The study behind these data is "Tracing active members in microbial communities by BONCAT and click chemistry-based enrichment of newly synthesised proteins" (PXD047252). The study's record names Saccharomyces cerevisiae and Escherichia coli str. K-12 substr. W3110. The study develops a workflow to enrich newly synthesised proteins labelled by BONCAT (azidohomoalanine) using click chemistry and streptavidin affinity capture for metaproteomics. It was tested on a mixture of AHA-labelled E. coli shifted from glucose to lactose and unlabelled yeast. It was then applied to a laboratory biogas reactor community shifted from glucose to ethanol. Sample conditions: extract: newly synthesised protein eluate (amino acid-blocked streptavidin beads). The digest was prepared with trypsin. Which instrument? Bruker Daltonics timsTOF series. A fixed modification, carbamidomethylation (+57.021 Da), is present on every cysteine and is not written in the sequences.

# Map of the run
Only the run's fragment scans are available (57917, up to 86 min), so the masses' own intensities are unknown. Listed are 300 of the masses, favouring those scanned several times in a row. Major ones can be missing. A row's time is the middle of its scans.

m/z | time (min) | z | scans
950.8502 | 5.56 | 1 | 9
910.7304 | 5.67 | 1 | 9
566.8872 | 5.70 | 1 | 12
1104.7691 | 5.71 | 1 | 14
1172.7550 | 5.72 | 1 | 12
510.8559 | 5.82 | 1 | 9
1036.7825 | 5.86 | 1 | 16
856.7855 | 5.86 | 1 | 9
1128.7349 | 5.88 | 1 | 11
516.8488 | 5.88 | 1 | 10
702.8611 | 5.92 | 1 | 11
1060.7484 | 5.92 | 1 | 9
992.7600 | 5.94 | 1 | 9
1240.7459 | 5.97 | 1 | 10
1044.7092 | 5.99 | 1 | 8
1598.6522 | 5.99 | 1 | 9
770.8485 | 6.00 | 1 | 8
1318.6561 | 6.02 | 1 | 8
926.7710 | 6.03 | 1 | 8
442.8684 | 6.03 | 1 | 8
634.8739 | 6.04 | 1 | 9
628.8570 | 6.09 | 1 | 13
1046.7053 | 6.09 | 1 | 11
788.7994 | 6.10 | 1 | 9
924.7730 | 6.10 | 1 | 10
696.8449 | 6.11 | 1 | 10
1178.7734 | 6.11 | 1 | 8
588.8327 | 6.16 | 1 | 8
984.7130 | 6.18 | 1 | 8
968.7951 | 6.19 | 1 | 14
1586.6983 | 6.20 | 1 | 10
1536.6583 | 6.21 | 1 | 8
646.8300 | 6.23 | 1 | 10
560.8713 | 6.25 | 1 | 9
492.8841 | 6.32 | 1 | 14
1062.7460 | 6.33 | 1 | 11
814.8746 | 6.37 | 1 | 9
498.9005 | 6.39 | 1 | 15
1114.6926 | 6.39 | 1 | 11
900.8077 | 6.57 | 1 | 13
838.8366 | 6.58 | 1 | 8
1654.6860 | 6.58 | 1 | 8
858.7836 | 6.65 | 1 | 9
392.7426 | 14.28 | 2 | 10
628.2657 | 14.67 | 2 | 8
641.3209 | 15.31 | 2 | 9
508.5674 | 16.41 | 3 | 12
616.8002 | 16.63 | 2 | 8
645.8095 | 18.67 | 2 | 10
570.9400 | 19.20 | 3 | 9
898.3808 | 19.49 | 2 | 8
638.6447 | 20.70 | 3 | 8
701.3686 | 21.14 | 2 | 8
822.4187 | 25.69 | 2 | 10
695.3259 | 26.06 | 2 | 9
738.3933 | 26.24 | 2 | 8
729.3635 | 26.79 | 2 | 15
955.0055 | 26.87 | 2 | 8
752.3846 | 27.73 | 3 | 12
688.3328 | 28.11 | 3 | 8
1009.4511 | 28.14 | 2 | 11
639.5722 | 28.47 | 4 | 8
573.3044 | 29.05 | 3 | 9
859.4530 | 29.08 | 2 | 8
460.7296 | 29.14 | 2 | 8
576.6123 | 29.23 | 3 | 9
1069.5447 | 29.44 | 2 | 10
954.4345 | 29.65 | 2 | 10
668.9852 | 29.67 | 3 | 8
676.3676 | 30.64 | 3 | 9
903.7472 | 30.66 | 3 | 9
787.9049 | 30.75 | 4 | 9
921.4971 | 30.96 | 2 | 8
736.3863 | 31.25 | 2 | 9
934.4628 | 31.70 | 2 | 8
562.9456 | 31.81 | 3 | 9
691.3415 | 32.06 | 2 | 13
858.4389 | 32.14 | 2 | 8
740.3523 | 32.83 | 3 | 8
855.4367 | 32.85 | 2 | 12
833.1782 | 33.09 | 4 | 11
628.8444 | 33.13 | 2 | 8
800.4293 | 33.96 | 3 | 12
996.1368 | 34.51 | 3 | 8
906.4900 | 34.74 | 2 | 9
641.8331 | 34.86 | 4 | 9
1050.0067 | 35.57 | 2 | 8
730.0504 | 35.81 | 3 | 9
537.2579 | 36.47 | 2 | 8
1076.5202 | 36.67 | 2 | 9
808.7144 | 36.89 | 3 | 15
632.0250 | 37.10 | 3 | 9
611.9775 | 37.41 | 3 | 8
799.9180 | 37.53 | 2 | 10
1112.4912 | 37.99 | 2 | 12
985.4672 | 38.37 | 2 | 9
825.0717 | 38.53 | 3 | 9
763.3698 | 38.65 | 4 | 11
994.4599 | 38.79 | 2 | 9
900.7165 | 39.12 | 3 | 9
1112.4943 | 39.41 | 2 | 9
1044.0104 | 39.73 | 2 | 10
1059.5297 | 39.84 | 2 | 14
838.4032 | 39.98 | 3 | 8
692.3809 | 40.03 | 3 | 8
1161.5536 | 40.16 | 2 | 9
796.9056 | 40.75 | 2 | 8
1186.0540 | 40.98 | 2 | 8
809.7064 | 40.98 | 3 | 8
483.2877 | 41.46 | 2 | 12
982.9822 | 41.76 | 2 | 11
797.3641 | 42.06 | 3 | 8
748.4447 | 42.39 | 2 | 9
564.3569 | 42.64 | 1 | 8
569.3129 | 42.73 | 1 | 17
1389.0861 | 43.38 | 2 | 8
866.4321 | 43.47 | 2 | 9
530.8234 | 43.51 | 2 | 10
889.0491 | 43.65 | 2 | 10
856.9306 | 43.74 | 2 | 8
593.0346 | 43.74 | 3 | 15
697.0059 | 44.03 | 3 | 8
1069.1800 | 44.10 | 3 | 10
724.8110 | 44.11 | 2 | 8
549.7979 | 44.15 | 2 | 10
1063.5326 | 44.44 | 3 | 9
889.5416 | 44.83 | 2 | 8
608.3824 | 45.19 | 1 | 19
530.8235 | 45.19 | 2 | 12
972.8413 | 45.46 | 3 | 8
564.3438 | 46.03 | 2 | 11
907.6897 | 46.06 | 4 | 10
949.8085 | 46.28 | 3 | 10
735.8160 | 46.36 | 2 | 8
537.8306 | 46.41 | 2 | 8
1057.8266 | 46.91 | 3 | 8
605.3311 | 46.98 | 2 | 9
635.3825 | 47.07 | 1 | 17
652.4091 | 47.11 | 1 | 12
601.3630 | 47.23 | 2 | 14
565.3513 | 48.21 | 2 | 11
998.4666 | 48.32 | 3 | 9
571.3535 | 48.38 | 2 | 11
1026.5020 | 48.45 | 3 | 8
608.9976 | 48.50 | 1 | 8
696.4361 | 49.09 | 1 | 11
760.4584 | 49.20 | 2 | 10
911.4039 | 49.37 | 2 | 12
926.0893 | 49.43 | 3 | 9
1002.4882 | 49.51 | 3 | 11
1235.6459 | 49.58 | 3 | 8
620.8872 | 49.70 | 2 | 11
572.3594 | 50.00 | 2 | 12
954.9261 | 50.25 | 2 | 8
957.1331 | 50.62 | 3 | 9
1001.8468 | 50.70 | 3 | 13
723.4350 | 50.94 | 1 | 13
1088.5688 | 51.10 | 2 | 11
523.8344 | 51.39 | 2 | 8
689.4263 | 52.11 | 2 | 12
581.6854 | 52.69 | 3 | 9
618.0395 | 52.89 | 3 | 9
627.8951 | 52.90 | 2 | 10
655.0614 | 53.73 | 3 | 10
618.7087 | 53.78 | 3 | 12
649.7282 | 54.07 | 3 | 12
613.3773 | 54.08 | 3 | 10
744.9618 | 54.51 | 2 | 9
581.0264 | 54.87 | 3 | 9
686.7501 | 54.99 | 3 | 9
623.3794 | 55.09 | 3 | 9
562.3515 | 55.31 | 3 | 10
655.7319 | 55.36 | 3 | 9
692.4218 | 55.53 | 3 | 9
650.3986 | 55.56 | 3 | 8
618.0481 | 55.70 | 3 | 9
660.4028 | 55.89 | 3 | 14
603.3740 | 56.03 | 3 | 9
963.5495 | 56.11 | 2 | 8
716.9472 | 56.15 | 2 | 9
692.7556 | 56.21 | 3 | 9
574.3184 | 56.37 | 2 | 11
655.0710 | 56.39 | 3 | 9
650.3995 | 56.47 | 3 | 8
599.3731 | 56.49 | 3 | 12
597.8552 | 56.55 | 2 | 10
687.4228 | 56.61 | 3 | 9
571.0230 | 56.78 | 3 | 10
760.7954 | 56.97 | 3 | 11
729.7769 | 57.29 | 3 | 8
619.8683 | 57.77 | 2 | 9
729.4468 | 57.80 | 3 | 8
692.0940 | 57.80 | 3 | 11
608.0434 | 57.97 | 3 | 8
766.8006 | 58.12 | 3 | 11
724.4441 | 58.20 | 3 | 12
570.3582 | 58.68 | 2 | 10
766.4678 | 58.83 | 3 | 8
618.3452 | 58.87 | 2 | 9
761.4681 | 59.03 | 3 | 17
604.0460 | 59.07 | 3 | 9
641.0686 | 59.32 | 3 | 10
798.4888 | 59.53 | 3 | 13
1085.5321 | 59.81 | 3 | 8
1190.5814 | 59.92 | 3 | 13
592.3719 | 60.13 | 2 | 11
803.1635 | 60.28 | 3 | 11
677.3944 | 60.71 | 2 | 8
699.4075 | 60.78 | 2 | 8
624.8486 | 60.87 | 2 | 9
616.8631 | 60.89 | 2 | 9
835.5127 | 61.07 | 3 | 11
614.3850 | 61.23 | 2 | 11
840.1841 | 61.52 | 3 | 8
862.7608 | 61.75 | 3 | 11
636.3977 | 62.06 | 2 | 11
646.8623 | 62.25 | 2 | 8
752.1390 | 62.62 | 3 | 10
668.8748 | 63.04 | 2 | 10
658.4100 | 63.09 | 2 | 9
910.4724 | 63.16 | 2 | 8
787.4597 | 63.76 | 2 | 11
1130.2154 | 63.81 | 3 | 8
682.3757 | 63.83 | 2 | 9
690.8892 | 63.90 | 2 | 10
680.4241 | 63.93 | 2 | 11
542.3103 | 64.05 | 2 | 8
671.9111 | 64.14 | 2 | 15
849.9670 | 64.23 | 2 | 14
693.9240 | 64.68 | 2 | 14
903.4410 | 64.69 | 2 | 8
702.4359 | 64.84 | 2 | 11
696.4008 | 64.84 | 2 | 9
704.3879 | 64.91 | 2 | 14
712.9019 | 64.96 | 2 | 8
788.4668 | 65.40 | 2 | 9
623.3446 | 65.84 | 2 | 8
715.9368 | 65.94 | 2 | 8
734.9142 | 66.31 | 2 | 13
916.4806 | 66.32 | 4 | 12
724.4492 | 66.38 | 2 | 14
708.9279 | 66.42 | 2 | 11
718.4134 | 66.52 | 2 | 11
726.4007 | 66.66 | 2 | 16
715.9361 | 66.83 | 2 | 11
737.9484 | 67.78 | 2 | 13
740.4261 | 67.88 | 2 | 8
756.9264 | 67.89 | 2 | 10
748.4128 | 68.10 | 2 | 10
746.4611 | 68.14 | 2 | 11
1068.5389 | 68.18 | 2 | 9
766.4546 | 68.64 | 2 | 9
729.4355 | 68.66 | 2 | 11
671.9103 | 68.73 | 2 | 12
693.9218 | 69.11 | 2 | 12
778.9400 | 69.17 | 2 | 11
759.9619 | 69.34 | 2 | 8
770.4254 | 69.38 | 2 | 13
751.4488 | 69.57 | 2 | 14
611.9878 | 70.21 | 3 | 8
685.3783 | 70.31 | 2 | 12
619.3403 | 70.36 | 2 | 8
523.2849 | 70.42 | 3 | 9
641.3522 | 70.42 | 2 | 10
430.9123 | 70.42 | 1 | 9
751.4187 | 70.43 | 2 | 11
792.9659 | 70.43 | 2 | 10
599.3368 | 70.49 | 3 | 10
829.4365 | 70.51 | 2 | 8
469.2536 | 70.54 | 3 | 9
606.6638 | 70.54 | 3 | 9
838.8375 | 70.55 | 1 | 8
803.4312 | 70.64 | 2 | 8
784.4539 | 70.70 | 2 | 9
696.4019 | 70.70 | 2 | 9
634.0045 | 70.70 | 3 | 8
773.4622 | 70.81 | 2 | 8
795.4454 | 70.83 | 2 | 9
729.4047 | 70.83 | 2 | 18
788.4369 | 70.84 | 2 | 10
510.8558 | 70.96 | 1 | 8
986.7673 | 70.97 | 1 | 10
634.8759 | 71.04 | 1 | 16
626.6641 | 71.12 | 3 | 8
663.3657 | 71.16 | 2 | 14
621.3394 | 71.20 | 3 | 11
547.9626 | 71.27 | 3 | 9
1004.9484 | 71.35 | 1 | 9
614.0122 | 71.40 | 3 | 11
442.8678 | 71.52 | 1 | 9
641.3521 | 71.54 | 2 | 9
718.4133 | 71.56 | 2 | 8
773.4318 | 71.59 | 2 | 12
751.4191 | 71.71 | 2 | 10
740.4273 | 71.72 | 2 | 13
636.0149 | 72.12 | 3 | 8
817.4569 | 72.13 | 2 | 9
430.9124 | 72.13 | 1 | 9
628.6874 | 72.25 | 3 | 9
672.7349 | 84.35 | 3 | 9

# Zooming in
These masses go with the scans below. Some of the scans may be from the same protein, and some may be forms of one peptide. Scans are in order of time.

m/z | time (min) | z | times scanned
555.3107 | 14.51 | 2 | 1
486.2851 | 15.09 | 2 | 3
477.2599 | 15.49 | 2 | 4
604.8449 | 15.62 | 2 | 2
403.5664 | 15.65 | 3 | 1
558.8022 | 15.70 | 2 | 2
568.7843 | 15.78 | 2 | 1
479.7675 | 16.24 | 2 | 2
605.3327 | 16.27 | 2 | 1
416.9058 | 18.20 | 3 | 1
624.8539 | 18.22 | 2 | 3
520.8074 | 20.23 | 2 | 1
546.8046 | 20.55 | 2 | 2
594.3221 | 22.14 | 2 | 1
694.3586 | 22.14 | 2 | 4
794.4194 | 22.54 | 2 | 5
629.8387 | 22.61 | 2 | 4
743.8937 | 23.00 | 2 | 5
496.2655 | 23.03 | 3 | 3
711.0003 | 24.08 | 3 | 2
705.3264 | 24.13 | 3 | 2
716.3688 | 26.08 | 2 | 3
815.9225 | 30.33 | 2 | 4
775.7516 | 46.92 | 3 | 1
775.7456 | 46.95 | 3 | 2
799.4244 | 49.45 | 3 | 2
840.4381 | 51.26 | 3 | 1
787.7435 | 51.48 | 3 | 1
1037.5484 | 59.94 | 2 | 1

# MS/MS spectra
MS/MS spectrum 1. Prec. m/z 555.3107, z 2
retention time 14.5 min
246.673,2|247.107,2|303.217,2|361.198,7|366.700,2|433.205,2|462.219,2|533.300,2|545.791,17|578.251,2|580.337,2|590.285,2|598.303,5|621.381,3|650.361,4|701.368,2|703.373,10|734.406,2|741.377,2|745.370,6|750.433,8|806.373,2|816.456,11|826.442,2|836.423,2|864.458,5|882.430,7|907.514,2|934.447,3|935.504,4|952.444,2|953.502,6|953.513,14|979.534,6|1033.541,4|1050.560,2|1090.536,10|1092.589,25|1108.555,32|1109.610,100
Identified fragments: y5 = 590.285, y6 +L = 703.373, y7 +I = 816.456, y8 +H = 953.513, b5 = 621.381, b6 +E = 750.433, b7 +N = 864.458, b8 +A = 935.504, a8 = 907.514, prec = 1109.610
Candidate: RHILTENAR (99%)

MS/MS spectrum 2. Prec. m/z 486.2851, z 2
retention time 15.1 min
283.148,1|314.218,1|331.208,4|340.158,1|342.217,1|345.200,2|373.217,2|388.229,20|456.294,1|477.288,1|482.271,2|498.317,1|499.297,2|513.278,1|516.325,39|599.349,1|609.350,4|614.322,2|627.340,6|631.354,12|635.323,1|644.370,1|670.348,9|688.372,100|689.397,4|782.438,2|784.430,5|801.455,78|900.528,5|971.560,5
Identified fragments: y3 +GVR = 331.208, y4 +G = 388.229, y5 +K = 516.325, y6 +D = 631.354, y7 +G = 688.372, y8 +I = 801.455, y9 +V = 900.528, y5-NH3 = 499.297, y6-NH3 = 614.322, y8-NH3 = 784.430, prec = 971.560
Candidate: AVIGDKGGVR (99%)

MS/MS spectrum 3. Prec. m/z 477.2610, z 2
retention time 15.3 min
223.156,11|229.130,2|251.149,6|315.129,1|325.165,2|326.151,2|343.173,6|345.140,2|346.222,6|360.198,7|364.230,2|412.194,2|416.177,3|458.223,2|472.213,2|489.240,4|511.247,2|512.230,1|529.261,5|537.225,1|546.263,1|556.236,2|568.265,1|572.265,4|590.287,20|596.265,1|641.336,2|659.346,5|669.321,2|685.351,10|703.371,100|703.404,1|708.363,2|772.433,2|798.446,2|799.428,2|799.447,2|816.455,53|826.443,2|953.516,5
Compared with scan 1, this peptide measures about 156.10 Da lighter. Shared peaks include scan 1's y5, y6 and y7. Moved by the same mass: that scan's b7 to 708.363 (b6 here).
Identified fragments: y3 +NAR = 360.198, y4 +E = 489.240, y5 +T = 590.287, y6 +L = 703.371, y7 +I = 816.455, b2 +HI = 251.149, b3 +L = 364.230, b6 +TEN = 708.363, y2-NH3 = 229.130, y3-NH3 = 343.173, y4-NH3 = 472.213, y7-H2O = 798.446, y7-NH3 = 799.428, b3-H2O = 346.222, a2 = 223.156, prec = 953.516, ENA internal = 315.129, TEN internal = 345.140, TENA internal = 416.177, LTEN internal = 458.223, y7-H2O isotope = 799.447
Candidate: HILTENAR (99%)

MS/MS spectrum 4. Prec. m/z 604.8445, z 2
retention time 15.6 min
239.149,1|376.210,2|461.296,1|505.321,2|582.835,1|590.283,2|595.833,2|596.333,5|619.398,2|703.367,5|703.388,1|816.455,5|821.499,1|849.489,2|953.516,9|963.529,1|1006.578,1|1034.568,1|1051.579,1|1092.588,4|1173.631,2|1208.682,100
Compared with scan 1, the neutral mass is about 99.07 Da heavier. Recurring here: that scan's y5, y6, y7 and y8. Moved by the same mass: scan 1's b6 to 849.489 (b7 here), b7 to 963.529 (b8 here), b8 to 1034.568 (b9 here).
Identified fragments: y5 = 590.283, y6 +L = 703.367, y7 +I = 816.455, y8 +H = 953.516, b5 = 619.398, b7 +TE = 849.489, b8 +N = 963.529, b9 +A = 1034.568, y9-NH3 = 1092.588, b2-NH3 = 239.149, b3-NH3 = 376.210, a7 = 821.499, a9 = 1006.578, prec-H2O++ = 595.833, prec-NH3++ = 596.333, prec = 1208.682
Candidate: VRHILTENAR (99%)

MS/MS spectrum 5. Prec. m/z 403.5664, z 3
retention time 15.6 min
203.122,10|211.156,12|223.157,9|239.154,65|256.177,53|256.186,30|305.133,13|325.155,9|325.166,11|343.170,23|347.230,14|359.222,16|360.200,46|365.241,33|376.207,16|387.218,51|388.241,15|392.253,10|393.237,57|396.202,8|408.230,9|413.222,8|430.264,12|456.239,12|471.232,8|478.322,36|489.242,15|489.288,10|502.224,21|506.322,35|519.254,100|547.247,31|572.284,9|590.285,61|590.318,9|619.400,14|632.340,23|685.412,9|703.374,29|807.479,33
Same neutral mass as scan 4, in a different charge state and at about the same time. Shared peaks include scan 4's b5, y5 and y6.
Identified fragments: y3 +NAR = 360.200, y4 +E = 489.242, y5 +T = 590.285, y6 +L = 703.374, b2 +VR = 256.177, b3 +H = 393.237, b4 +I = 506.322, b5 +L = 619.400, y3-NH3 = 343.170, y4-H2O = 471.232, y5-H2O = 572.284, b2-NH3 = 239.154, b3-NH3 = 376.207, b4-NH3 = 489.288, a3 = 365.241, a4 = 478.322
Candidate: VRHILTENAR (99%)

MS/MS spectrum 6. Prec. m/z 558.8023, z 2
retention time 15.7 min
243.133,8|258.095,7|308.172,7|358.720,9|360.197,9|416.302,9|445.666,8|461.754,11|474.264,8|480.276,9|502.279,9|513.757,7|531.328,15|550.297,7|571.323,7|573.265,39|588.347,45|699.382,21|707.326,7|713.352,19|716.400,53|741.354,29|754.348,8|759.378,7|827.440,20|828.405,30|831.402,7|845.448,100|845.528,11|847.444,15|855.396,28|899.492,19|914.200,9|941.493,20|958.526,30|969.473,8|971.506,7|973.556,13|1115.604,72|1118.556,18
Identified fragments: y3 +LKR = 416.302, y4 +D = 531.328, y5 +G = 588.347, y6 +Q = 716.400, y7 +E = 845.448, y8 +L = 958.526, y5-NH3 = 571.323, y6-NH3 = 699.382, y7-H2O = 827.440, y7-NH3 = 828.405, y8-NH3 = 941.493, prec-NH3++ = 550.297, LE internal = 243.133
Candidate: SALEQGDLKR (99%)

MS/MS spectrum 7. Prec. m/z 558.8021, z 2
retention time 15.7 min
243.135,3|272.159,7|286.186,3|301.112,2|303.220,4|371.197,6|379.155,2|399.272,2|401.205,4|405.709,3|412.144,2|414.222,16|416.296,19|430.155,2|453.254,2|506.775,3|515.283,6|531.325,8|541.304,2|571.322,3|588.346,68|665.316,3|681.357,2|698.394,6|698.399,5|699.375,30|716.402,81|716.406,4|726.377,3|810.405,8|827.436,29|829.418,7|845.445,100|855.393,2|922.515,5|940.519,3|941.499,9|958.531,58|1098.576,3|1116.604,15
The same precursor as scan 6 and at about the same time. The peaks in common include scan 6's y3, y4, y5, y6, y7 and y8.
Identified fragments: y3 +LKR = 416.296, y4 +D = 531.325, y5 +G = 588.346, y6 +Q = 716.406, y7 +E = 845.445, y8 +L = 958.531, y9++ +A = 515.283, b3 +SAL = 272.159, b4 +E = 401.205, y2-NH3 = 286.186, y3-NH3 = 399.272, y5-NH3 = 571.322, y6-H2O = 698.394, y6-NH3 = 699.375, y7-H2O = 827.436, y7-H2O++ = 414.222, y8-H2O = 940.519, y8-NH3 = 941.499, y9-NH3++ = 506.775, prec = 1116.604, LE internal = 243.135, QGD internal = 301.112, EQGD internal = 430.155
Candidate: SALEQGDLKR (99%)

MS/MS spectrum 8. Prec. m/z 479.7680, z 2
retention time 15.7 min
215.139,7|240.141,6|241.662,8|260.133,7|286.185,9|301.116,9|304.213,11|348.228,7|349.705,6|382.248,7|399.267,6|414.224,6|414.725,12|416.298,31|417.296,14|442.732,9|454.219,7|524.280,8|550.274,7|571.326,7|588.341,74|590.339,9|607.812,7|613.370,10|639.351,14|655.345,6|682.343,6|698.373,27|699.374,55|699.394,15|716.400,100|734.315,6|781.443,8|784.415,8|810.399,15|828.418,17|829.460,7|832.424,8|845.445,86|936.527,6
Compared with scan 7, the neutral mass is about 158.07 Da lighter. The peaks in common include scan 7's y3, y5, y6 and y7.
Identified fragments: y3 +LKR = 416.298, y5 +GD = 588.341, y6 +Q = 716.400, y7 +E = 845.445, b7 = 784.415, y2-NH3 = 286.185, y3-NH3 = 399.267, y6-NH3 = 699.374, y7-NH3 = 828.418, y7-H2O++ = 414.224, a2 = 215.139
Candidate: LEQGDLKR (99%)

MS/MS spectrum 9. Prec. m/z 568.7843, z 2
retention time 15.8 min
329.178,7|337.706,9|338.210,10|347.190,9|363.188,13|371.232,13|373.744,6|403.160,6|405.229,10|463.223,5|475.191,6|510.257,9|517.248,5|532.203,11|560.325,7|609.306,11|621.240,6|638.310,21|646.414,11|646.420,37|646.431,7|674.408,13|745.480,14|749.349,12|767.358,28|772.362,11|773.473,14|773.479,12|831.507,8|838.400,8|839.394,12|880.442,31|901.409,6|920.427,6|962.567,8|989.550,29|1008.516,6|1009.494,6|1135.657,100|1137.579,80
Identified fragments: y3 +EAK = 347.190, y4 +Y = 510.257, y5 +Q = 638.310, y6 +E = 767.358, y7 +A = 838.400, y9 +AV = 1008.516, y3-H2O = 329.178, y6-H2O = 749.349, y8-NH3 = 920.427, b6-H2O = 609.306, b7-H2O = 772.362, b8-H2O = 901.409
Candidate: QAVAEQYEAK (99%)

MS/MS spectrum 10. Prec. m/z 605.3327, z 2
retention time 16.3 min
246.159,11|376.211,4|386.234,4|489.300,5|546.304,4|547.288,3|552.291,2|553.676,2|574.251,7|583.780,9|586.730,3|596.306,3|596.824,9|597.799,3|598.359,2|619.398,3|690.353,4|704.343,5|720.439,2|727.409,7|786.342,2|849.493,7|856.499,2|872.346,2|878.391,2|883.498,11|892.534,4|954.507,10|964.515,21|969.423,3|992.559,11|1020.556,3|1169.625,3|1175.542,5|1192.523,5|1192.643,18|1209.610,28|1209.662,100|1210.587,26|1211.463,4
Compared with scan 4, the neutral mass is about 0.98 Da heavier. Shared peaks include scan 4's b5 and b7. Moved by the same mass: that scan's b8 to 964.515, y6 to 704.343, y8 to 954.507.
Identified fragments: y2 +AR = 246.159, y6 = 704.343, y8 +HI = 954.507, b5 = 619.398, b6 +T = 720.439, b7 +E = 849.493, b8 +N[Deamidated] = 964.515, y5-NH3 = 574.251, y9-NH3++ = 547.288, b3-NH3 = 376.211, b4-NH3 = 489.300, prec-NH3++ = 596.824, prec = 1209.662
Candidate: VRHILTEN[Deamidated]AR (99%)

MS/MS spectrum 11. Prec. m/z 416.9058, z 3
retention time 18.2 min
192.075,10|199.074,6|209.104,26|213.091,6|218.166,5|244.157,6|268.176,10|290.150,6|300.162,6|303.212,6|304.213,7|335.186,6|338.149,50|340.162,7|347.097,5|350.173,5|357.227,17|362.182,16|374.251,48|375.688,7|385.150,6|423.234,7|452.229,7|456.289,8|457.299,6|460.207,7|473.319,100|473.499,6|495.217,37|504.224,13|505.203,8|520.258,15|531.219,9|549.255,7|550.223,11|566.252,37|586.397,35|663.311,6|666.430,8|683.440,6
Identified fragments: y2 +KR = 303.212, y3 +A = 374.251, y4 +V = 473.319, y5 +I = 586.397, y8++ +LDP = 456.289, b2 +AH = 209.104, b3 +E = 338.149, b5 +LD = 566.252, b6 +P = 663.311, y3-NH3 = 357.227, y6-NH3 = 666.430, HELD internal = 495.217
Candidate: AHELDPIVAKR (99%)

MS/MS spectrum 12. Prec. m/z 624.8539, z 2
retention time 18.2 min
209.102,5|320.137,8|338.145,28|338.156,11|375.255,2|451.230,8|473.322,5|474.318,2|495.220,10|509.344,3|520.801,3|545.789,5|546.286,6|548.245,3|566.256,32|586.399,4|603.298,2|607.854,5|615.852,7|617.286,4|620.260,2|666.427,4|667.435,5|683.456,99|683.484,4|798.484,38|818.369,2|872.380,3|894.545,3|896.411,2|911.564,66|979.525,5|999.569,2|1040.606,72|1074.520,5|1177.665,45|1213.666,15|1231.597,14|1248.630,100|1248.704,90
Same neutral mass as scan 11, in a different charge state and at about the same time. Shared peaks include that scan's b2, b3, b5, y4 and y5.
Identified fragments: y4 = 473.322, y5 +I = 586.399, y6 +P = 683.456, y7 +D = 798.484, y8 +L = 911.564, y9 +E = 1040.606, y9++ = 520.801, y10 +H = 1177.665, b2 +AH = 209.102, b3 +E = 338.145, b4 +L = 451.230, b5 +D = 566.256, y6-NH3 = 666.427, y8-NH3 = 894.545, b3-H2O = 320.137, b5-H2O = 548.245, prec-H2O++ = 615.852, prec = 1248.704, HELD internal = 495.220, PIVAK internal = 509.344
Candidate: AHELDPIVAKR (99%)

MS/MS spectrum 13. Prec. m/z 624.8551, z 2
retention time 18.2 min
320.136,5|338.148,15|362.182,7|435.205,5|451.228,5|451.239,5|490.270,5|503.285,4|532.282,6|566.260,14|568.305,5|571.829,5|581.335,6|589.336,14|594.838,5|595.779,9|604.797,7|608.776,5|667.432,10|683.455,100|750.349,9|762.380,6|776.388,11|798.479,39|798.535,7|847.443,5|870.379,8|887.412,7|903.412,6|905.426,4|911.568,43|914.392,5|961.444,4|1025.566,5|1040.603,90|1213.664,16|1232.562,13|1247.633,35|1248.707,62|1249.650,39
The same precursor as scan 12 and at about the same time. The peaks in common include scan 12's b3, b4, b5, y6, y7, y8 and y9.
Identified fragments: y6 = 683.455, y7 +D = 798.479, y8 +L = 911.568, y9 +E = 1040.603, y10++ +H = 589.336, b3 +AHE = 338.148, b4 +L = 451.228, b5 +D = 566.260, b7 +PI = 776.388, b3-H2O = 320.136, prec = 1248.707
Candidate: AHELDPIVAKR (99%)

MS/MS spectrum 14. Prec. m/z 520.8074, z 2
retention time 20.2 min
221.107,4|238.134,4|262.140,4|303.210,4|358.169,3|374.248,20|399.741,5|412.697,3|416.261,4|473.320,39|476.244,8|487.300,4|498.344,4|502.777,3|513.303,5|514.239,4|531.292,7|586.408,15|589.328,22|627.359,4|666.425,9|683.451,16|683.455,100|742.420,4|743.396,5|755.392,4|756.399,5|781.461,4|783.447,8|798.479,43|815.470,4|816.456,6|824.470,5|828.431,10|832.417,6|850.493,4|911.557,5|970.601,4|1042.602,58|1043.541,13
Relative to scan 12, this peptide measures about 208.09 Da lighter. Shared peaks include that scan's y4, y5, y6, y7 and y8.
Identified fragments: y2 +KR = 303.210, y3 +A = 374.248, y4 +V = 473.320, y5 +I = 586.408, y6 +P = 683.455, y7 +D = 798.479, y7++ = 399.741, y8 +L = 911.557, y6-NH3 = 666.425, y7-NH3 = 781.461
Candidate: ELDPIVAKR (99%)

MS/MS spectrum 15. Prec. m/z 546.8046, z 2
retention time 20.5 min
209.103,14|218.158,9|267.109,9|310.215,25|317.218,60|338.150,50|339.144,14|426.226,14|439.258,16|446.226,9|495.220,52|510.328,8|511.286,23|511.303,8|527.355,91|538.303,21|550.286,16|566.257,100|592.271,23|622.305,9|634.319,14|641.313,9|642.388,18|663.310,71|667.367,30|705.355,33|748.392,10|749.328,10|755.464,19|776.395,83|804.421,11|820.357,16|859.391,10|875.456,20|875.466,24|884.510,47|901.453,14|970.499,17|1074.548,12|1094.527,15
Compared with scan 12, the neutral mass is about 156.10 Da lighter. Recurring here: that scan's b2, b3 and b5. Shifted by that mass: that scan's y4 to 317.218 (y3 here), y6 to 527.355 (y5 here), y7 to 642.388 (y6 here), y8 to 755.464 (y7 here), y9 to 884.510 (y8 here).
Identified fragments: y3 +VAK = 317.218, y5 +PI = 527.355, y6 +D = 642.388, y7 +L = 755.464, y8 +E = 884.510, y9++ +H = 511.286, b2 +AH = 209.103, b3 +E = 338.150, b5 +LD = 566.257, b6 +P = 663.310, b7 +I = 776.395, b8 +V = 875.466, y5-NH3 = 510.328, HE internal = 267.109, PIV internal = 310.215, LDPI internal = 439.258, HELD internal = 495.220
Candidate: AHELDPIVAK (99%)

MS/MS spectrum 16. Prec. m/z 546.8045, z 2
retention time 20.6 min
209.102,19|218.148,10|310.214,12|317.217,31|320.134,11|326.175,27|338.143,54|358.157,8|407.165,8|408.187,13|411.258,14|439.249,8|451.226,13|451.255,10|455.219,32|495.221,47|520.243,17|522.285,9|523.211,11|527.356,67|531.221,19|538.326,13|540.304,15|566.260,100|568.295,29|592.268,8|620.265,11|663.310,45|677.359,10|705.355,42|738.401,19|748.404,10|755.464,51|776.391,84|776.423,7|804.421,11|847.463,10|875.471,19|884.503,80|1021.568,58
Same precursor as scan 15 and at about the same time. The peaks in common include that scan's b5, b6, b7, b8, y3, y5, y7 and y8.
Identified fragments: y2 +AK = 218.148, y3 +V = 317.217, y5 +PI = 527.356, y7 +LD = 755.464, y8 +E = 884.503, y9 +H = 1021.568, b2 +AH = 209.102, b3 +E = 338.143, b4 +L = 451.226, b5 +D = 566.260, b6 +P = 663.310, b7 +I = 776.391, b8 +V = 875.471, b3-H2O = 320.134, a8 = 847.463, PIV internal = 310.214, ELD internal = 358.157, HELD internal = 495.221
Candidate: AHELDPIVAK (99%)

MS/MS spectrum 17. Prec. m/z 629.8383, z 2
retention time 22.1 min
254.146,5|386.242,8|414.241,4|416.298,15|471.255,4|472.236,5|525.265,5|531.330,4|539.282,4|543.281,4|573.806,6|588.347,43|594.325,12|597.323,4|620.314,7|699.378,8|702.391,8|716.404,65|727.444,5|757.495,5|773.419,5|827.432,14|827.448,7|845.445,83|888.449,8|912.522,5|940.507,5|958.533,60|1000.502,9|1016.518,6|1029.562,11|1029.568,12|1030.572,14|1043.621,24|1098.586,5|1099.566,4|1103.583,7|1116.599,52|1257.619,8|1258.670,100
Compared with scan 6, the neutral mass is about 142.07 Da heavier. Recurring here: scan 6's y3, y4, y5, y6, y7 and y8.
Identified fragments: y3 +LKR = 416.298, y4 +D = 531.330, y5 +G = 588.347, y6 +Q = 716.404, y7 +E = 845.445, y8 +L = 958.533, y9 +A = 1029.568, y10 +S = 1116.599, y11++ +A = 594.325, b5 = 414.241, b6 +E = 543.281, y6-NH3 = 699.378, y7-H2O = 827.432, y8-H2O = 940.507, y8-NH3++ = 471.255, y10-H2O = 1098.586, y10-NH3 = 1099.566, b6-H2O = 525.265, a5 = 386.242, prec = 1258.670, y9 isotope = 1030.572
Candidate: AASALEQGDLKR (99%)

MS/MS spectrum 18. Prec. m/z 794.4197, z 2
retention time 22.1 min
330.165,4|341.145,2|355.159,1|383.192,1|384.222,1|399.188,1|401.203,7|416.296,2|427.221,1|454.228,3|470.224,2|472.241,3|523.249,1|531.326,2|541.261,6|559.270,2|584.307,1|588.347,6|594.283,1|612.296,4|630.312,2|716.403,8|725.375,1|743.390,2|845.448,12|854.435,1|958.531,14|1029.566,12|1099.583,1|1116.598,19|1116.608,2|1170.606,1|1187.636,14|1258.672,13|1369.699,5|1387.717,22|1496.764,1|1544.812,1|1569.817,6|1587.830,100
Relative to scan 17, the neutral mass is about 329.16 Da heavier. Recurring here: that scan's y3, y4, y5, y6, y7, y8, y9 and y10. Shifted by that mass: scan 17's b5 to 743.390 (b8 here).
Identified fragments: y3 +LKR = 416.296, y4 +D = 531.326, y5 +G = 588.347, y6 +Q = 716.403, y7 +E = 845.448, y8 +L = 958.531, y9 +A = 1029.566, y10 +S = 1116.598, y11 +A = 1187.636, y12 +A = 1258.672, y13 +E = 1387.717, b3 +TVE = 330.165, b4 +A = 401.203, b5 +A = 472.241, b6 +S = 559.270, b7 +A = 630.312, b8 +L = 743.390, y10-NH3 = 1099.583, y11-NH3 = 1170.606, y13-H2O = 1369.699, b4-H2O = 383.192, b5-H2O = 454.228, b6-H2O = 541.261, b7-H2O = 612.296, b8-H2O = 725.375, prec = 1587.830
Candidate: TVEAASALEQGDLKR (99%)

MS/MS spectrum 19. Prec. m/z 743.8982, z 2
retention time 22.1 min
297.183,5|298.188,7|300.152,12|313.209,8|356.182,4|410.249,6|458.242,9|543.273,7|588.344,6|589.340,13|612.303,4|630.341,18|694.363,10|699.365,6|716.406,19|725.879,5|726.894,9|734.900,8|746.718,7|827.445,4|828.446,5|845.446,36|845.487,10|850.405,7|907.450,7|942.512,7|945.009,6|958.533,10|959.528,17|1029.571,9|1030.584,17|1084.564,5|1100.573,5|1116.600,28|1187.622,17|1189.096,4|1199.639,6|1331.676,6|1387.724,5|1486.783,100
Relative to scan 18, the neutral mass is about 101.04 Da lighter. The peaks in common include that scan's y5, y6, y7, y8, y9, y10, y11 and y13. Shifted by that mass: that scan's b4 to 300.152 (b3 here).
Identified fragments: y5 = 588.344, y6 +Q = 716.406, y7 +E = 845.446, y8 +L = 958.533, y9 +A = 1029.571, y10 +S = 1116.600, y11 +A = 1187.622, y13 +EA = 1387.724, y13++ = 694.363, b3 +VEA = 300.152, y7-H2O = 827.445, prec-H2O++ = 734.900, prec = 1486.783
Candidate: VEAASALEQGDLKR (99%)

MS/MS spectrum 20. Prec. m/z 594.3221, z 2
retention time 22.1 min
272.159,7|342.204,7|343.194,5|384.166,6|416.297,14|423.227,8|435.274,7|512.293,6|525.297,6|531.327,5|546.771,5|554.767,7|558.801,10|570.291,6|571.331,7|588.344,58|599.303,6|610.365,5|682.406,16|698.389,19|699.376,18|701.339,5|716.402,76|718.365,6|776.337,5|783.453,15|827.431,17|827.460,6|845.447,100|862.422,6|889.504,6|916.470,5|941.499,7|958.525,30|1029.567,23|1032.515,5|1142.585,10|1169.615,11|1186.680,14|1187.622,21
Compared with scan 17, the neutral mass is about 71.03 Da lighter. Shared peaks include that scan's y3, y4, y5, y6, y7, y8 and y9. Shifted by that mass, divided by the ion's charge: that scan's y11++ to 558.801 (y10++ here).
Identified fragments: y3 +LKR = 416.297, y4 +D = 531.327, y5 +G = 588.344, y6 +Q = 716.402, y7 +E = 845.447, y7++ = 423.227, y8 +L = 958.525, y9 +A = 1029.567, y10++ +S = 558.801, b4 = 343.194, y6-H2O = 698.389, y6-NH3 = 699.376, y7-H2O = 827.431, y8-NH3 = 941.499, SAL internal = 272.159
Candidate: ASALEQGDLKR (99%)

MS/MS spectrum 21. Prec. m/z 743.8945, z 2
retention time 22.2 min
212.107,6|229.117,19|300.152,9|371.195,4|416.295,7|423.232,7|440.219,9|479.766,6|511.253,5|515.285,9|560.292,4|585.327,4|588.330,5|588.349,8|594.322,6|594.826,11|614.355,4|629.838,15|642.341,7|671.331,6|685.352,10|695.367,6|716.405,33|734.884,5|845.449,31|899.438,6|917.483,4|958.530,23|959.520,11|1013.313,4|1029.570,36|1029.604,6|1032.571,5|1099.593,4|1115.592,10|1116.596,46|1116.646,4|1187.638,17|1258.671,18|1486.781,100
The same precursor as scan 19 and at about the same time. The peaks in common include scan 19's b3, y5, y6, y7, y8, y9, y10 and y11.
Identified fragments: y3 +LKR = 416.295, y5 +GD = 588.349, y6 +Q = 716.405, y7 +E = 845.449, y7++ = 423.232, y8 +L = 958.530, y8++ = 479.766, y9 +A = 1029.570, y9++ = 515.285, y10 +S = 1116.596, y11 +A = 1187.638, y11++ = 594.322, y12 +A = 1258.671, y12++ = 629.838, b2 +VE = 229.117, b3 +A = 300.152, b4 +A = 371.195, b7 +SAL = 642.341, b9 +EQ = 899.438, y10-NH3 = 1099.593, y11-H2O++ = 585.327, y13-H2O++ = 685.352, b5-H2O = 440.219, b6-H2O = 511.253, prec-H2O++ = 734.884, prec = 1486.781
Candidate: VEAASALEQGDLKR (99%)

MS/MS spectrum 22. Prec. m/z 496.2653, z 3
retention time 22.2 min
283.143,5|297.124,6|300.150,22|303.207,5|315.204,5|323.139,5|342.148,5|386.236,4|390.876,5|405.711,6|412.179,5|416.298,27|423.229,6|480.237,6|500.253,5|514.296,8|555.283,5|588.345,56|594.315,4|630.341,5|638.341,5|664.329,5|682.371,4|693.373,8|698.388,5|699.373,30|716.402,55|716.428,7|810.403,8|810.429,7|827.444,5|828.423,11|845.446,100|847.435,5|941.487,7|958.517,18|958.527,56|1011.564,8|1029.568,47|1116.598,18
The same neutral mass as scan 21, in a different charge state and at about the same time. The peaks in common include scan 21's y5, y6, y7, y7++, y8, y9, y10 and y11++.
Identified fragments: y3 +LKR = 416.298, y5 +GD = 588.345, y6 +Q = 716.402, y7 +E = 845.446, y7++ = 423.229, y8 +L = 958.527, y9 +A = 1029.568, y10 +S = 1116.598, y11++ +A = 594.315, b3 +VEA = 300.150, y4-NH3 = 514.296, y6-H2O = 698.388, y6-NH3 = 699.373, y7-H2O = 827.444, y7-NH3 = 828.423, y9-H2O = 1011.564
Candidate: VEAASALEQGDLKR (99%)

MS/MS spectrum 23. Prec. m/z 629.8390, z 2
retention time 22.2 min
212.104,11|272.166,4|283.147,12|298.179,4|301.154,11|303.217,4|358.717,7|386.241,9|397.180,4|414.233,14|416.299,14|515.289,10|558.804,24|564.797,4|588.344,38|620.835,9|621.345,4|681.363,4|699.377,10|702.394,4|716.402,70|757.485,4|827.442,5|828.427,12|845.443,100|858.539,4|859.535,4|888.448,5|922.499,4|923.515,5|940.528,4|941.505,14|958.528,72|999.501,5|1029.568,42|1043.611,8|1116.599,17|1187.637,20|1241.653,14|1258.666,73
The same precursor as scan 17 and at about the same time. Shared peaks include that scan's b5, y3, y5, y6, y7, y8, y9 and y10.
Identified fragments: y2 +KR = 303.217, y3 +L = 416.299, y5 +GD = 588.344, y6 +Q = 716.402, y7 +E = 845.443, y8 +L = 958.528, y9 +A = 1029.568, y9++ = 515.289, y10 +S = 1116.599, y10++ = 558.804, y11 +A = 1187.637, b4 = 301.154, b5 +L = 414.233, y6-NH3 = 699.377, y7-H2O = 827.442, y7-NH3 = 828.427, y8-H2O = 940.528, y8-NH3 = 941.505, b3-H2O = 212.104, a5 = 386.241, prec-H2O++ = 620.835, prec = 1258.666
Candidate: AASALEQGDLKR (99%)

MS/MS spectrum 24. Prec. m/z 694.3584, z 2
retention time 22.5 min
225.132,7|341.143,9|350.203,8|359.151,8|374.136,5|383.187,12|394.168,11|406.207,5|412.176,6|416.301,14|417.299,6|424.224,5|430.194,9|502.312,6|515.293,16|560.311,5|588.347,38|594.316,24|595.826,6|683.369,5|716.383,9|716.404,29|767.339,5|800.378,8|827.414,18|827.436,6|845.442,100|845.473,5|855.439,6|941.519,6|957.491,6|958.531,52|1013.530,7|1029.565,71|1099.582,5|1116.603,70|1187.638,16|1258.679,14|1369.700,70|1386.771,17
Against scan 22, the neutral mass is about 99.07 Da lighter. The peaks in common include scan 22's y3, y5, y6, y7, y8, y9, y10 and y11++.
Identified fragments: y3 +LKR = 416.301, y5 +GD = 588.347, y6 +Q = 716.404, y7 +E = 845.442, y8 +L = 958.531, y9 +A = 1029.565, y9++ = 515.293, y10 +S = 1116.603, y11 +A = 1187.638, y11++ = 594.316, y12 +A = 1258.679, b4 = 359.151, b5 +A = 430.194, b8 +LEQ = 800.378, y7-H2O = 827.436, y8-NH3 = 941.519, y10-NH3 = 1099.582, b4-H2O = 341.143, b5-H2O = 412.176
Candidate: EAASALEQGDLKR (99%)

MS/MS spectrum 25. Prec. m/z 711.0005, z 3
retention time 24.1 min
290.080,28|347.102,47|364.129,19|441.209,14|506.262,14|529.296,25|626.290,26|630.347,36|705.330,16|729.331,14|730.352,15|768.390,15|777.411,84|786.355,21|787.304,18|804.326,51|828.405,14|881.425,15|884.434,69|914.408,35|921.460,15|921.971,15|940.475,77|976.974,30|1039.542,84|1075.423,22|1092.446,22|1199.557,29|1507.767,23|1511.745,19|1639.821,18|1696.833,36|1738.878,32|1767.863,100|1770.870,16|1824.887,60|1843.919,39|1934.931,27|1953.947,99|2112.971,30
Identified fragments: y3 +GQC = 364.129, y8 = 804.326, y10 +CK = 1092.446, b5 = 529.296, b6 +T = 630.347, b7 +F = 777.411, b8 +Y = 940.475, b9 +V = 1039.542, b10 +C = 1199.557, b13 +KPS = 1511.745, b14 +Q = 1639.821, b15 +G = 1696.833, b16 +A = 1767.863, b16++ = 884.434, b17 +G = 1824.887, b18++ +Q = 976.974, y2-NH3 = 290.080, y3-NH3 = 347.102, y8-NH3 = 787.304, y9-H2O = 914.408, y10-NH3 = 1075.423, b18-H2O = 1934.931, prec-NH3+++ = 705.330, PSQGA internal = 441.209, KETF internal = 506.262
Candidate: TGIKETFYVCKPSQGAGQC (99%)

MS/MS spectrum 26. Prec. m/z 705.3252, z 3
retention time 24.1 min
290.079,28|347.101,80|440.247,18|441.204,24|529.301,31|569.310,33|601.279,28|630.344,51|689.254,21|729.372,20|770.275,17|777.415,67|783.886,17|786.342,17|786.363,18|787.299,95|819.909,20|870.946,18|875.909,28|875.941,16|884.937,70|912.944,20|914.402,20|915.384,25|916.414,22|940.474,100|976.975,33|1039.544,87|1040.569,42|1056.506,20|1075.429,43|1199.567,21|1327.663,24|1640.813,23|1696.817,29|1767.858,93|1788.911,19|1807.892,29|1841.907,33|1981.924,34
Against scan 25, this peptide measures about 17.03 Da lighter. The peaks in common include that scan's b5, b6, b7, b8, b9, b10, b15 and b16. Moved by the same mass: scan 25's y3 to 347.101, y8 to 787.299, y10 to 1075.429.
Identified fragments: y2 +Q[Ammonia-loss]C = 290.079, y3 +G = 347.101, y8 = 787.299, y9 +K = 915.384, y10 +C = 1075.429, b5 = 529.301, b6 +T = 630.344, b7 +F = 777.415, b8 +Y = 940.474, b9 +V = 1039.544, b10 +C = 1199.567, b11 +K = 1327.663, b15 = 1696.817, b16 +A = 1767.858, b17++ +G = 912.944, y8-NH3 = 770.275, b16-NH3++ = 875.909, PSQGA internal = 441.204
Candidate: TGIKETFYVCKPSQGAGQ[Ammonia-loss]C (65%) or TGIKETFYVCKPSQ[Ammonia-loss]GAGQC (10%)

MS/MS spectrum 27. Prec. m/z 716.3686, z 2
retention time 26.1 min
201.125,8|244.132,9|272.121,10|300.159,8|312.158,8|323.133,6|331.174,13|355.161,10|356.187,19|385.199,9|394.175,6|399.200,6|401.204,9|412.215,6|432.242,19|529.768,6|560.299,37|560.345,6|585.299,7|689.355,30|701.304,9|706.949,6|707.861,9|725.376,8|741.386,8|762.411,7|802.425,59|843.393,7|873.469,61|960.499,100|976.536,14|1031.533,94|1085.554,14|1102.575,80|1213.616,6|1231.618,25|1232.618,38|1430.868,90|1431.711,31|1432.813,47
Compared with scan 18, this peptide measures about 156.10 Da lighter. Recurring here: scan 18's b4. Moved by the same mass: scan 18's y5 to 432.242 (y4 here), y6 to 560.299 (y5 here), y7 to 689.355 (y6 here), y8 to 802.425 (y7 here), y9 to 873.469 (y8 here).
Identified fragments: y4 = 432.242, y5 +Q = 560.299, y6 +E = 689.355, y7 +L = 802.425, y8 +A = 873.469, y9 +S = 960.499, y10 +A = 1031.533, y11 +A = 1102.575, y12 +E = 1231.618, b2 +TV = 201.125, b4 +EA = 401.204, y11-NH3 = 1085.554, y12-H2O = 1213.616, b3-H2O = 312.158, b8-H2O = 725.376, prec-NH3++ = 707.861
Candidate: TVEAASALEQGDLK (99%)

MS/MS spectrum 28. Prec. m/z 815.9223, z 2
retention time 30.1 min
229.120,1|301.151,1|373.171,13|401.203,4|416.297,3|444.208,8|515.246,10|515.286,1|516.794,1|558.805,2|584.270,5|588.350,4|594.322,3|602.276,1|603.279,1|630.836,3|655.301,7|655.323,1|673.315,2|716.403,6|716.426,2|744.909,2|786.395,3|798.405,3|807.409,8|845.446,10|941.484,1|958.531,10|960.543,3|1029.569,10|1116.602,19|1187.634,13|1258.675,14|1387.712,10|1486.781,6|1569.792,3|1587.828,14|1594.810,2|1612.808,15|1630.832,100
Against scan 18, this peptide measures about 43.01 Da heavier. Shared peaks include scan 18's y6, y7, y8, y9, y10, y11, y12 and y13. Moved by the same mass: scan 18's b3 to 373.171, b4 to 444.208, b5 to 515.246, b6 to 602.276, b7 to 673.315.
Identified fragments: y3 +LKR = 416.297, y5 +GD = 588.350, y6 +Q = 716.403, y7 +E = 845.446, y8 +L = 958.531, y9 +A = 1029.569, y9++ = 515.286, y10 +S = 1116.602, y10++ = 558.805, y11 +A = 1187.634, y11++ = 594.322, y12 +A = 1258.675, y13 +E = 1387.712, y14 +V = 1486.781, b3 +[Carbamyl]-TVE = 373.171, b4 +A = 444.208, b5 +A = 515.246, b6 +S = 602.276, b7 +A = 673.315, b8 +L = 786.395, b6-H2O = 584.270, b7-H2O = 655.301, prec-NH3++ = 807.409, prec = 1630.832, VE internal = 229.120, AASA internal = 301.151, SALE internal = 401.203
Candidate: [Carbamyl]-TVEAASALEQGDLKR (90%)

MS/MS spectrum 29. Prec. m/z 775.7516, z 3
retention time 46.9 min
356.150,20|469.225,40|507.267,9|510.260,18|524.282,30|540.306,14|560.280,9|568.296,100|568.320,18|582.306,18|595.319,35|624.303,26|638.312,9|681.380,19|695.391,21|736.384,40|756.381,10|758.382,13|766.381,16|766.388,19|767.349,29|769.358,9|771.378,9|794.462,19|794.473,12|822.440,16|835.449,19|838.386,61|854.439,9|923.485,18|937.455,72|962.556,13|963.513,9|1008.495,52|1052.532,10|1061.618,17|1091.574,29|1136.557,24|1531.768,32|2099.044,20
Compared with scan 9, this peptide measures about 1188.68 Da heavier. Shared peaks include that scan's y4, y5, y6, y7 and y9.
Identified fragments: y4 = 510.260, y5 +Q = 638.312, y6 +E = 767.349, y7 +A = 838.386, y8 +V = 937.455, y9 +A = 1008.495, y10 +Q = 1136.557, y14 = 1531.768, y14++ = 766.388, y19 = 2099.044, b5 = 582.306, b6 +L = 695.391, b7 +V = 794.462, b9 +PA = 962.556, b10 +V = 1061.618, y10-NH3++ = 560.280, y11-NH3++ = 624.303, IPEE internal = 469.225, PAVQQ internal = 524.282, PEELV internal = 568.296, PAVQQA internal = 595.319
Candidate: LIPEELVPAVQQAVAEQYEAK (99%)

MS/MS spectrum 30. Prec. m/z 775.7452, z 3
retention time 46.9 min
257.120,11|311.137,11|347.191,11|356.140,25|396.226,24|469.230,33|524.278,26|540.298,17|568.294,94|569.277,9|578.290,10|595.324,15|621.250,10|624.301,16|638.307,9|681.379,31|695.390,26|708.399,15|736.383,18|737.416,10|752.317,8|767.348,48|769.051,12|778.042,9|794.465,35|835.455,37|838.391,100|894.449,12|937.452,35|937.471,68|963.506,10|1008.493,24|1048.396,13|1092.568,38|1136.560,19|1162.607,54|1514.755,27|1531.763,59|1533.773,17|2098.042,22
Same precursor as scan 29 and at about the same time. Shared peaks include that scan's b7, y5, y6, y7, y8, y9, y10 and y14.
Identified fragments: y3 +EAK = 347.191, y5 +QY = 638.307, y6 +E = 767.348, y7 +A = 838.391, y8 +V = 937.471, y8++ = 469.230, y9 +A = 1008.493, y10 +Q = 1136.560, y14 = 1531.763, b6 = 695.390, b7 +V = 794.465, y11-NH3++ = 624.301, y14-NH3 = 1514.755, PEE internal = 356.140, PAVQQ internal = 524.278, PEELV internal = 568.294
Candidate: LIPEELVPAVQQAVAEQYEAK (90%)

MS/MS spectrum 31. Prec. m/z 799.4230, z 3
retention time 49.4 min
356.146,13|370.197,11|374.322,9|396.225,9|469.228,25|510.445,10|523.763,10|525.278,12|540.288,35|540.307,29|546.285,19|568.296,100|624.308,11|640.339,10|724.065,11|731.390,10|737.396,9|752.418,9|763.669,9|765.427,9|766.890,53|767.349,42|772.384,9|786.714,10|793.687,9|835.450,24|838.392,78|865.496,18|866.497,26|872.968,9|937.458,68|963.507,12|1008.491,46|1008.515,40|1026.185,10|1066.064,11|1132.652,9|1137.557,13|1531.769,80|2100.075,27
Relative to scan 29, the neutral mass is about 71.01 Da heavier. Shared peaks include that scan's y6, y7, y8, y9 and y14. Moved by the same mass: that scan's b7 to 865.496 (b8 here), b10 to 1132.652 (b11 here).
Identified fragments: y6 = 767.349, y7 +A = 838.392, y8 +V = 937.458, y8++ = 469.228, y9 +A = 1008.491, y14 = 1531.769, b8 = 865.496, b11 +PAV = 1132.652, PEELV internal = 568.296
Candidate: ALIPEELVPAVQQAVAEQYEAK (90%)

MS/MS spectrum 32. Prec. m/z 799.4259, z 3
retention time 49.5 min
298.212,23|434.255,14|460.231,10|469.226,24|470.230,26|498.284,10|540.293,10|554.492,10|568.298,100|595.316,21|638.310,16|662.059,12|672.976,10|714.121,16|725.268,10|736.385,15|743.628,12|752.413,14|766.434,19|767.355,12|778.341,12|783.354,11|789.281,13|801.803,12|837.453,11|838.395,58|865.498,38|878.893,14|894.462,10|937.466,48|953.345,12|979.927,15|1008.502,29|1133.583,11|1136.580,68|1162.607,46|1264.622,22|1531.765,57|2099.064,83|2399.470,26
The same precursor as scan 31 and at about the same time. Recurring here: that scan's b8, y6, y7, y8, y8++, y9 and y14.
Identified fragments: y5 = 638.310, y6 +E = 767.355, y7 +A = 838.395, y8 +V = 937.466, y8++ = 469.226, y9 +A = 1008.502, y10 +Q = 1136.580, y11 +Q = 1264.622, y14 +PAV = 1531.765, y19 = 2099.064, b3 +ALI = 298.212, b7 = 766.434, b8 +V = 865.498, y8-H2O++ = 460.231, PEELV internal = 568.298, PAVQQA internal = 595.316
Candidate: ALIPEELVPAVQQAVAEQYEAK (90%)

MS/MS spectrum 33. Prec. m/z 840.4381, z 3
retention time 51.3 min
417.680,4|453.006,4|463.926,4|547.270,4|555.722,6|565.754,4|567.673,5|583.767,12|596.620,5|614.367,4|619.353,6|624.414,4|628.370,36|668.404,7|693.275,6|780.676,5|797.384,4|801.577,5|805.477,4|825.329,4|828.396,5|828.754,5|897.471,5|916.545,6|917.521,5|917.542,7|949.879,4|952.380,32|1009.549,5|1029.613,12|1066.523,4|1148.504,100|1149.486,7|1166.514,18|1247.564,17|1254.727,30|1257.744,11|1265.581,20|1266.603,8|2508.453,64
Identified fragments: y9 = 1029.613, y11 +PQ = 1254.727, b8 = 952.380, b10 +IT = 1166.514, b10++ = 583.767, b11 +V = 1265.581, y11-NH3++ = 619.353, y12-H2O++ = 668.404, b10-H2O = 1148.504, b10-NH3 = 1149.486, b11-H2O = 1247.564
Candidate: ASMRDDFEITVPQIDTLVEIVK (60%)

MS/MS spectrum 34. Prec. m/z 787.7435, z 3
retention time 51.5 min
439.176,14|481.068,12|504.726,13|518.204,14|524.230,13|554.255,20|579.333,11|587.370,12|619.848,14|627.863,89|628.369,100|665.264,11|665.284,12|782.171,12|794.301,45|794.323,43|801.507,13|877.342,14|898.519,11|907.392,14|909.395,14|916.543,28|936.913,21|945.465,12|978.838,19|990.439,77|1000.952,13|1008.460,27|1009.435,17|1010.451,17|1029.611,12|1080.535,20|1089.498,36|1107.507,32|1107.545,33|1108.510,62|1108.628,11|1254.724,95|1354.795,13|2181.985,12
Identified fragments: y5 = 587.370, y7 +TL = 801.507, y8 +D = 916.543, y9 +I = 1029.611, y10++ +Q = 579.333, y11 +P = 1254.724, y11++ = 627.863, b4 = 518.204, b5 +F = 665.264, b6 +E = 794.323, b7 +I = 907.392, b8 +T = 1008.460, b8++ = 504.726, b9 +V = 1107.507, b9++ = 554.255, y8-H2O = 898.519, b8-H2O = 990.439, b9-H2O = 1089.498, y11++ isotope = 628.369
Candidate: MRDDFEITVPQIDTLVEIVK (99%)

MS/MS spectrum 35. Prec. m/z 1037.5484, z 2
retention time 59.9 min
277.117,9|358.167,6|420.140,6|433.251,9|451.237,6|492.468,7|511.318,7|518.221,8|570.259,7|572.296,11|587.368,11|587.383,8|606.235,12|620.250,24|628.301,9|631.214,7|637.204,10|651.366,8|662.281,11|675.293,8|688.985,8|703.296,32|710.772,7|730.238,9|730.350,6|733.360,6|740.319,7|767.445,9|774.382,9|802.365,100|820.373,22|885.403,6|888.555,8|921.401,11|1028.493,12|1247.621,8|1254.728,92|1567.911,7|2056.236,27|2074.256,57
Compared with scan 34, this peptide measures about 287.13 Da lighter. Recurring here: that scan's y5 and y11. Moved by the same mass: scan 34's b9 to 820.373 (b7 here).
Identified fragments: y5 = 587.383, y11 = 1254.728, y14 +ITV = 1567.911, b5 = 620.250, b7 +TV = 820.373, b6-H2O = 703.296, b7-H2O = 802.365, FE internal = 277.117
Candidate: DDFEITVPQIDTLVEIVK (60%)

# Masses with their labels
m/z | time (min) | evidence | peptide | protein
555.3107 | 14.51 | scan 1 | RHILTENAR | galK
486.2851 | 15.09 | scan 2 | AVIGDKGGVR | galK
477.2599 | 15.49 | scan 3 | HILTENAR | galK
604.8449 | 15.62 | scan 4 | VRHILTENAR | galK
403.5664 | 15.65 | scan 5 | VRHILTENAR | galK
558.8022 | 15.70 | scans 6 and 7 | SALEQGDLKR | galK
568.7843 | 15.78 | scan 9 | QAVAEQYEAK | galK
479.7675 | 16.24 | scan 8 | LEQGDLKR | galK
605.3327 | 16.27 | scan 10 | VRHILTEN[Deamidated]AR | galK
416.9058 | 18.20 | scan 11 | AHELDPIVAKR | galK
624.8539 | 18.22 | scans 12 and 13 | AHELDPIVAKR | galK
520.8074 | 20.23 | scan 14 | ELDPIVAKR | galK
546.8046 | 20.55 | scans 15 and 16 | AHELDPIVAK | galK
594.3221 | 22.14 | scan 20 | ASALEQGDLKR | galK
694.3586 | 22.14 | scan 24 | EAASALEQGDLKR | galK
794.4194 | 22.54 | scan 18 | TVEAASALEQGDLKR | galK
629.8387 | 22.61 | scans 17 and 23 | AASALEQGDLKR | galK
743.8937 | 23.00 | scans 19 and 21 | VEAASALEQGDLKR | galK
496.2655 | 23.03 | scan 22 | VEAASALEQGDLKR | galK
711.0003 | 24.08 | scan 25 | TGIKETFYVCKPSQGAGQC | galK
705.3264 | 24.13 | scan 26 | TGIKETFYVCKPSQGAGQ[Ammonia-loss]C (uncertain) | galK, if the peptide is right
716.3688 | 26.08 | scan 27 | TVEAASALEQGDLK | galK
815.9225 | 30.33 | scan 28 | [Carbamyl]-TVEAASALEQGDLKR | galK
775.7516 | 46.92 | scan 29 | LIPEELVPAVQQAVAEQYEAK | galK
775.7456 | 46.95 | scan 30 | LIPEELVPAVQQAVAEQYEAK | galK
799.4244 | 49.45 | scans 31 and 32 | ALIPEELVPAVQQAVAEQYEAK | galK
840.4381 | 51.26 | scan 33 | ASMRDDFEITVPQIDTLVEIVK (uncertain) | galK, if the peptide is right
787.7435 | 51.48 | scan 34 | MRDDFEITVPQIDTLVEIVK | galK
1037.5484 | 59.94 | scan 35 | DDFEITVPQIDTLVEIVK (uncertain) | galK, if the peptide is right

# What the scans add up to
- Scans 1, 2, 3, 4, 5, 6, 7, 8, 9, 10, 11, 12, 13, 14, 15, 16, 17, 18, 19, 20, 21, 22, 23, 24, 25, 27, 28, 29, 30, 31, 32 and 34: 20 peptides of Galactokinase (galK, P0A6T4). These scans cover residues 254-289, 301-330 and 342-382 of its 382 residues. Scans 26, 33 and 35 may belong here too.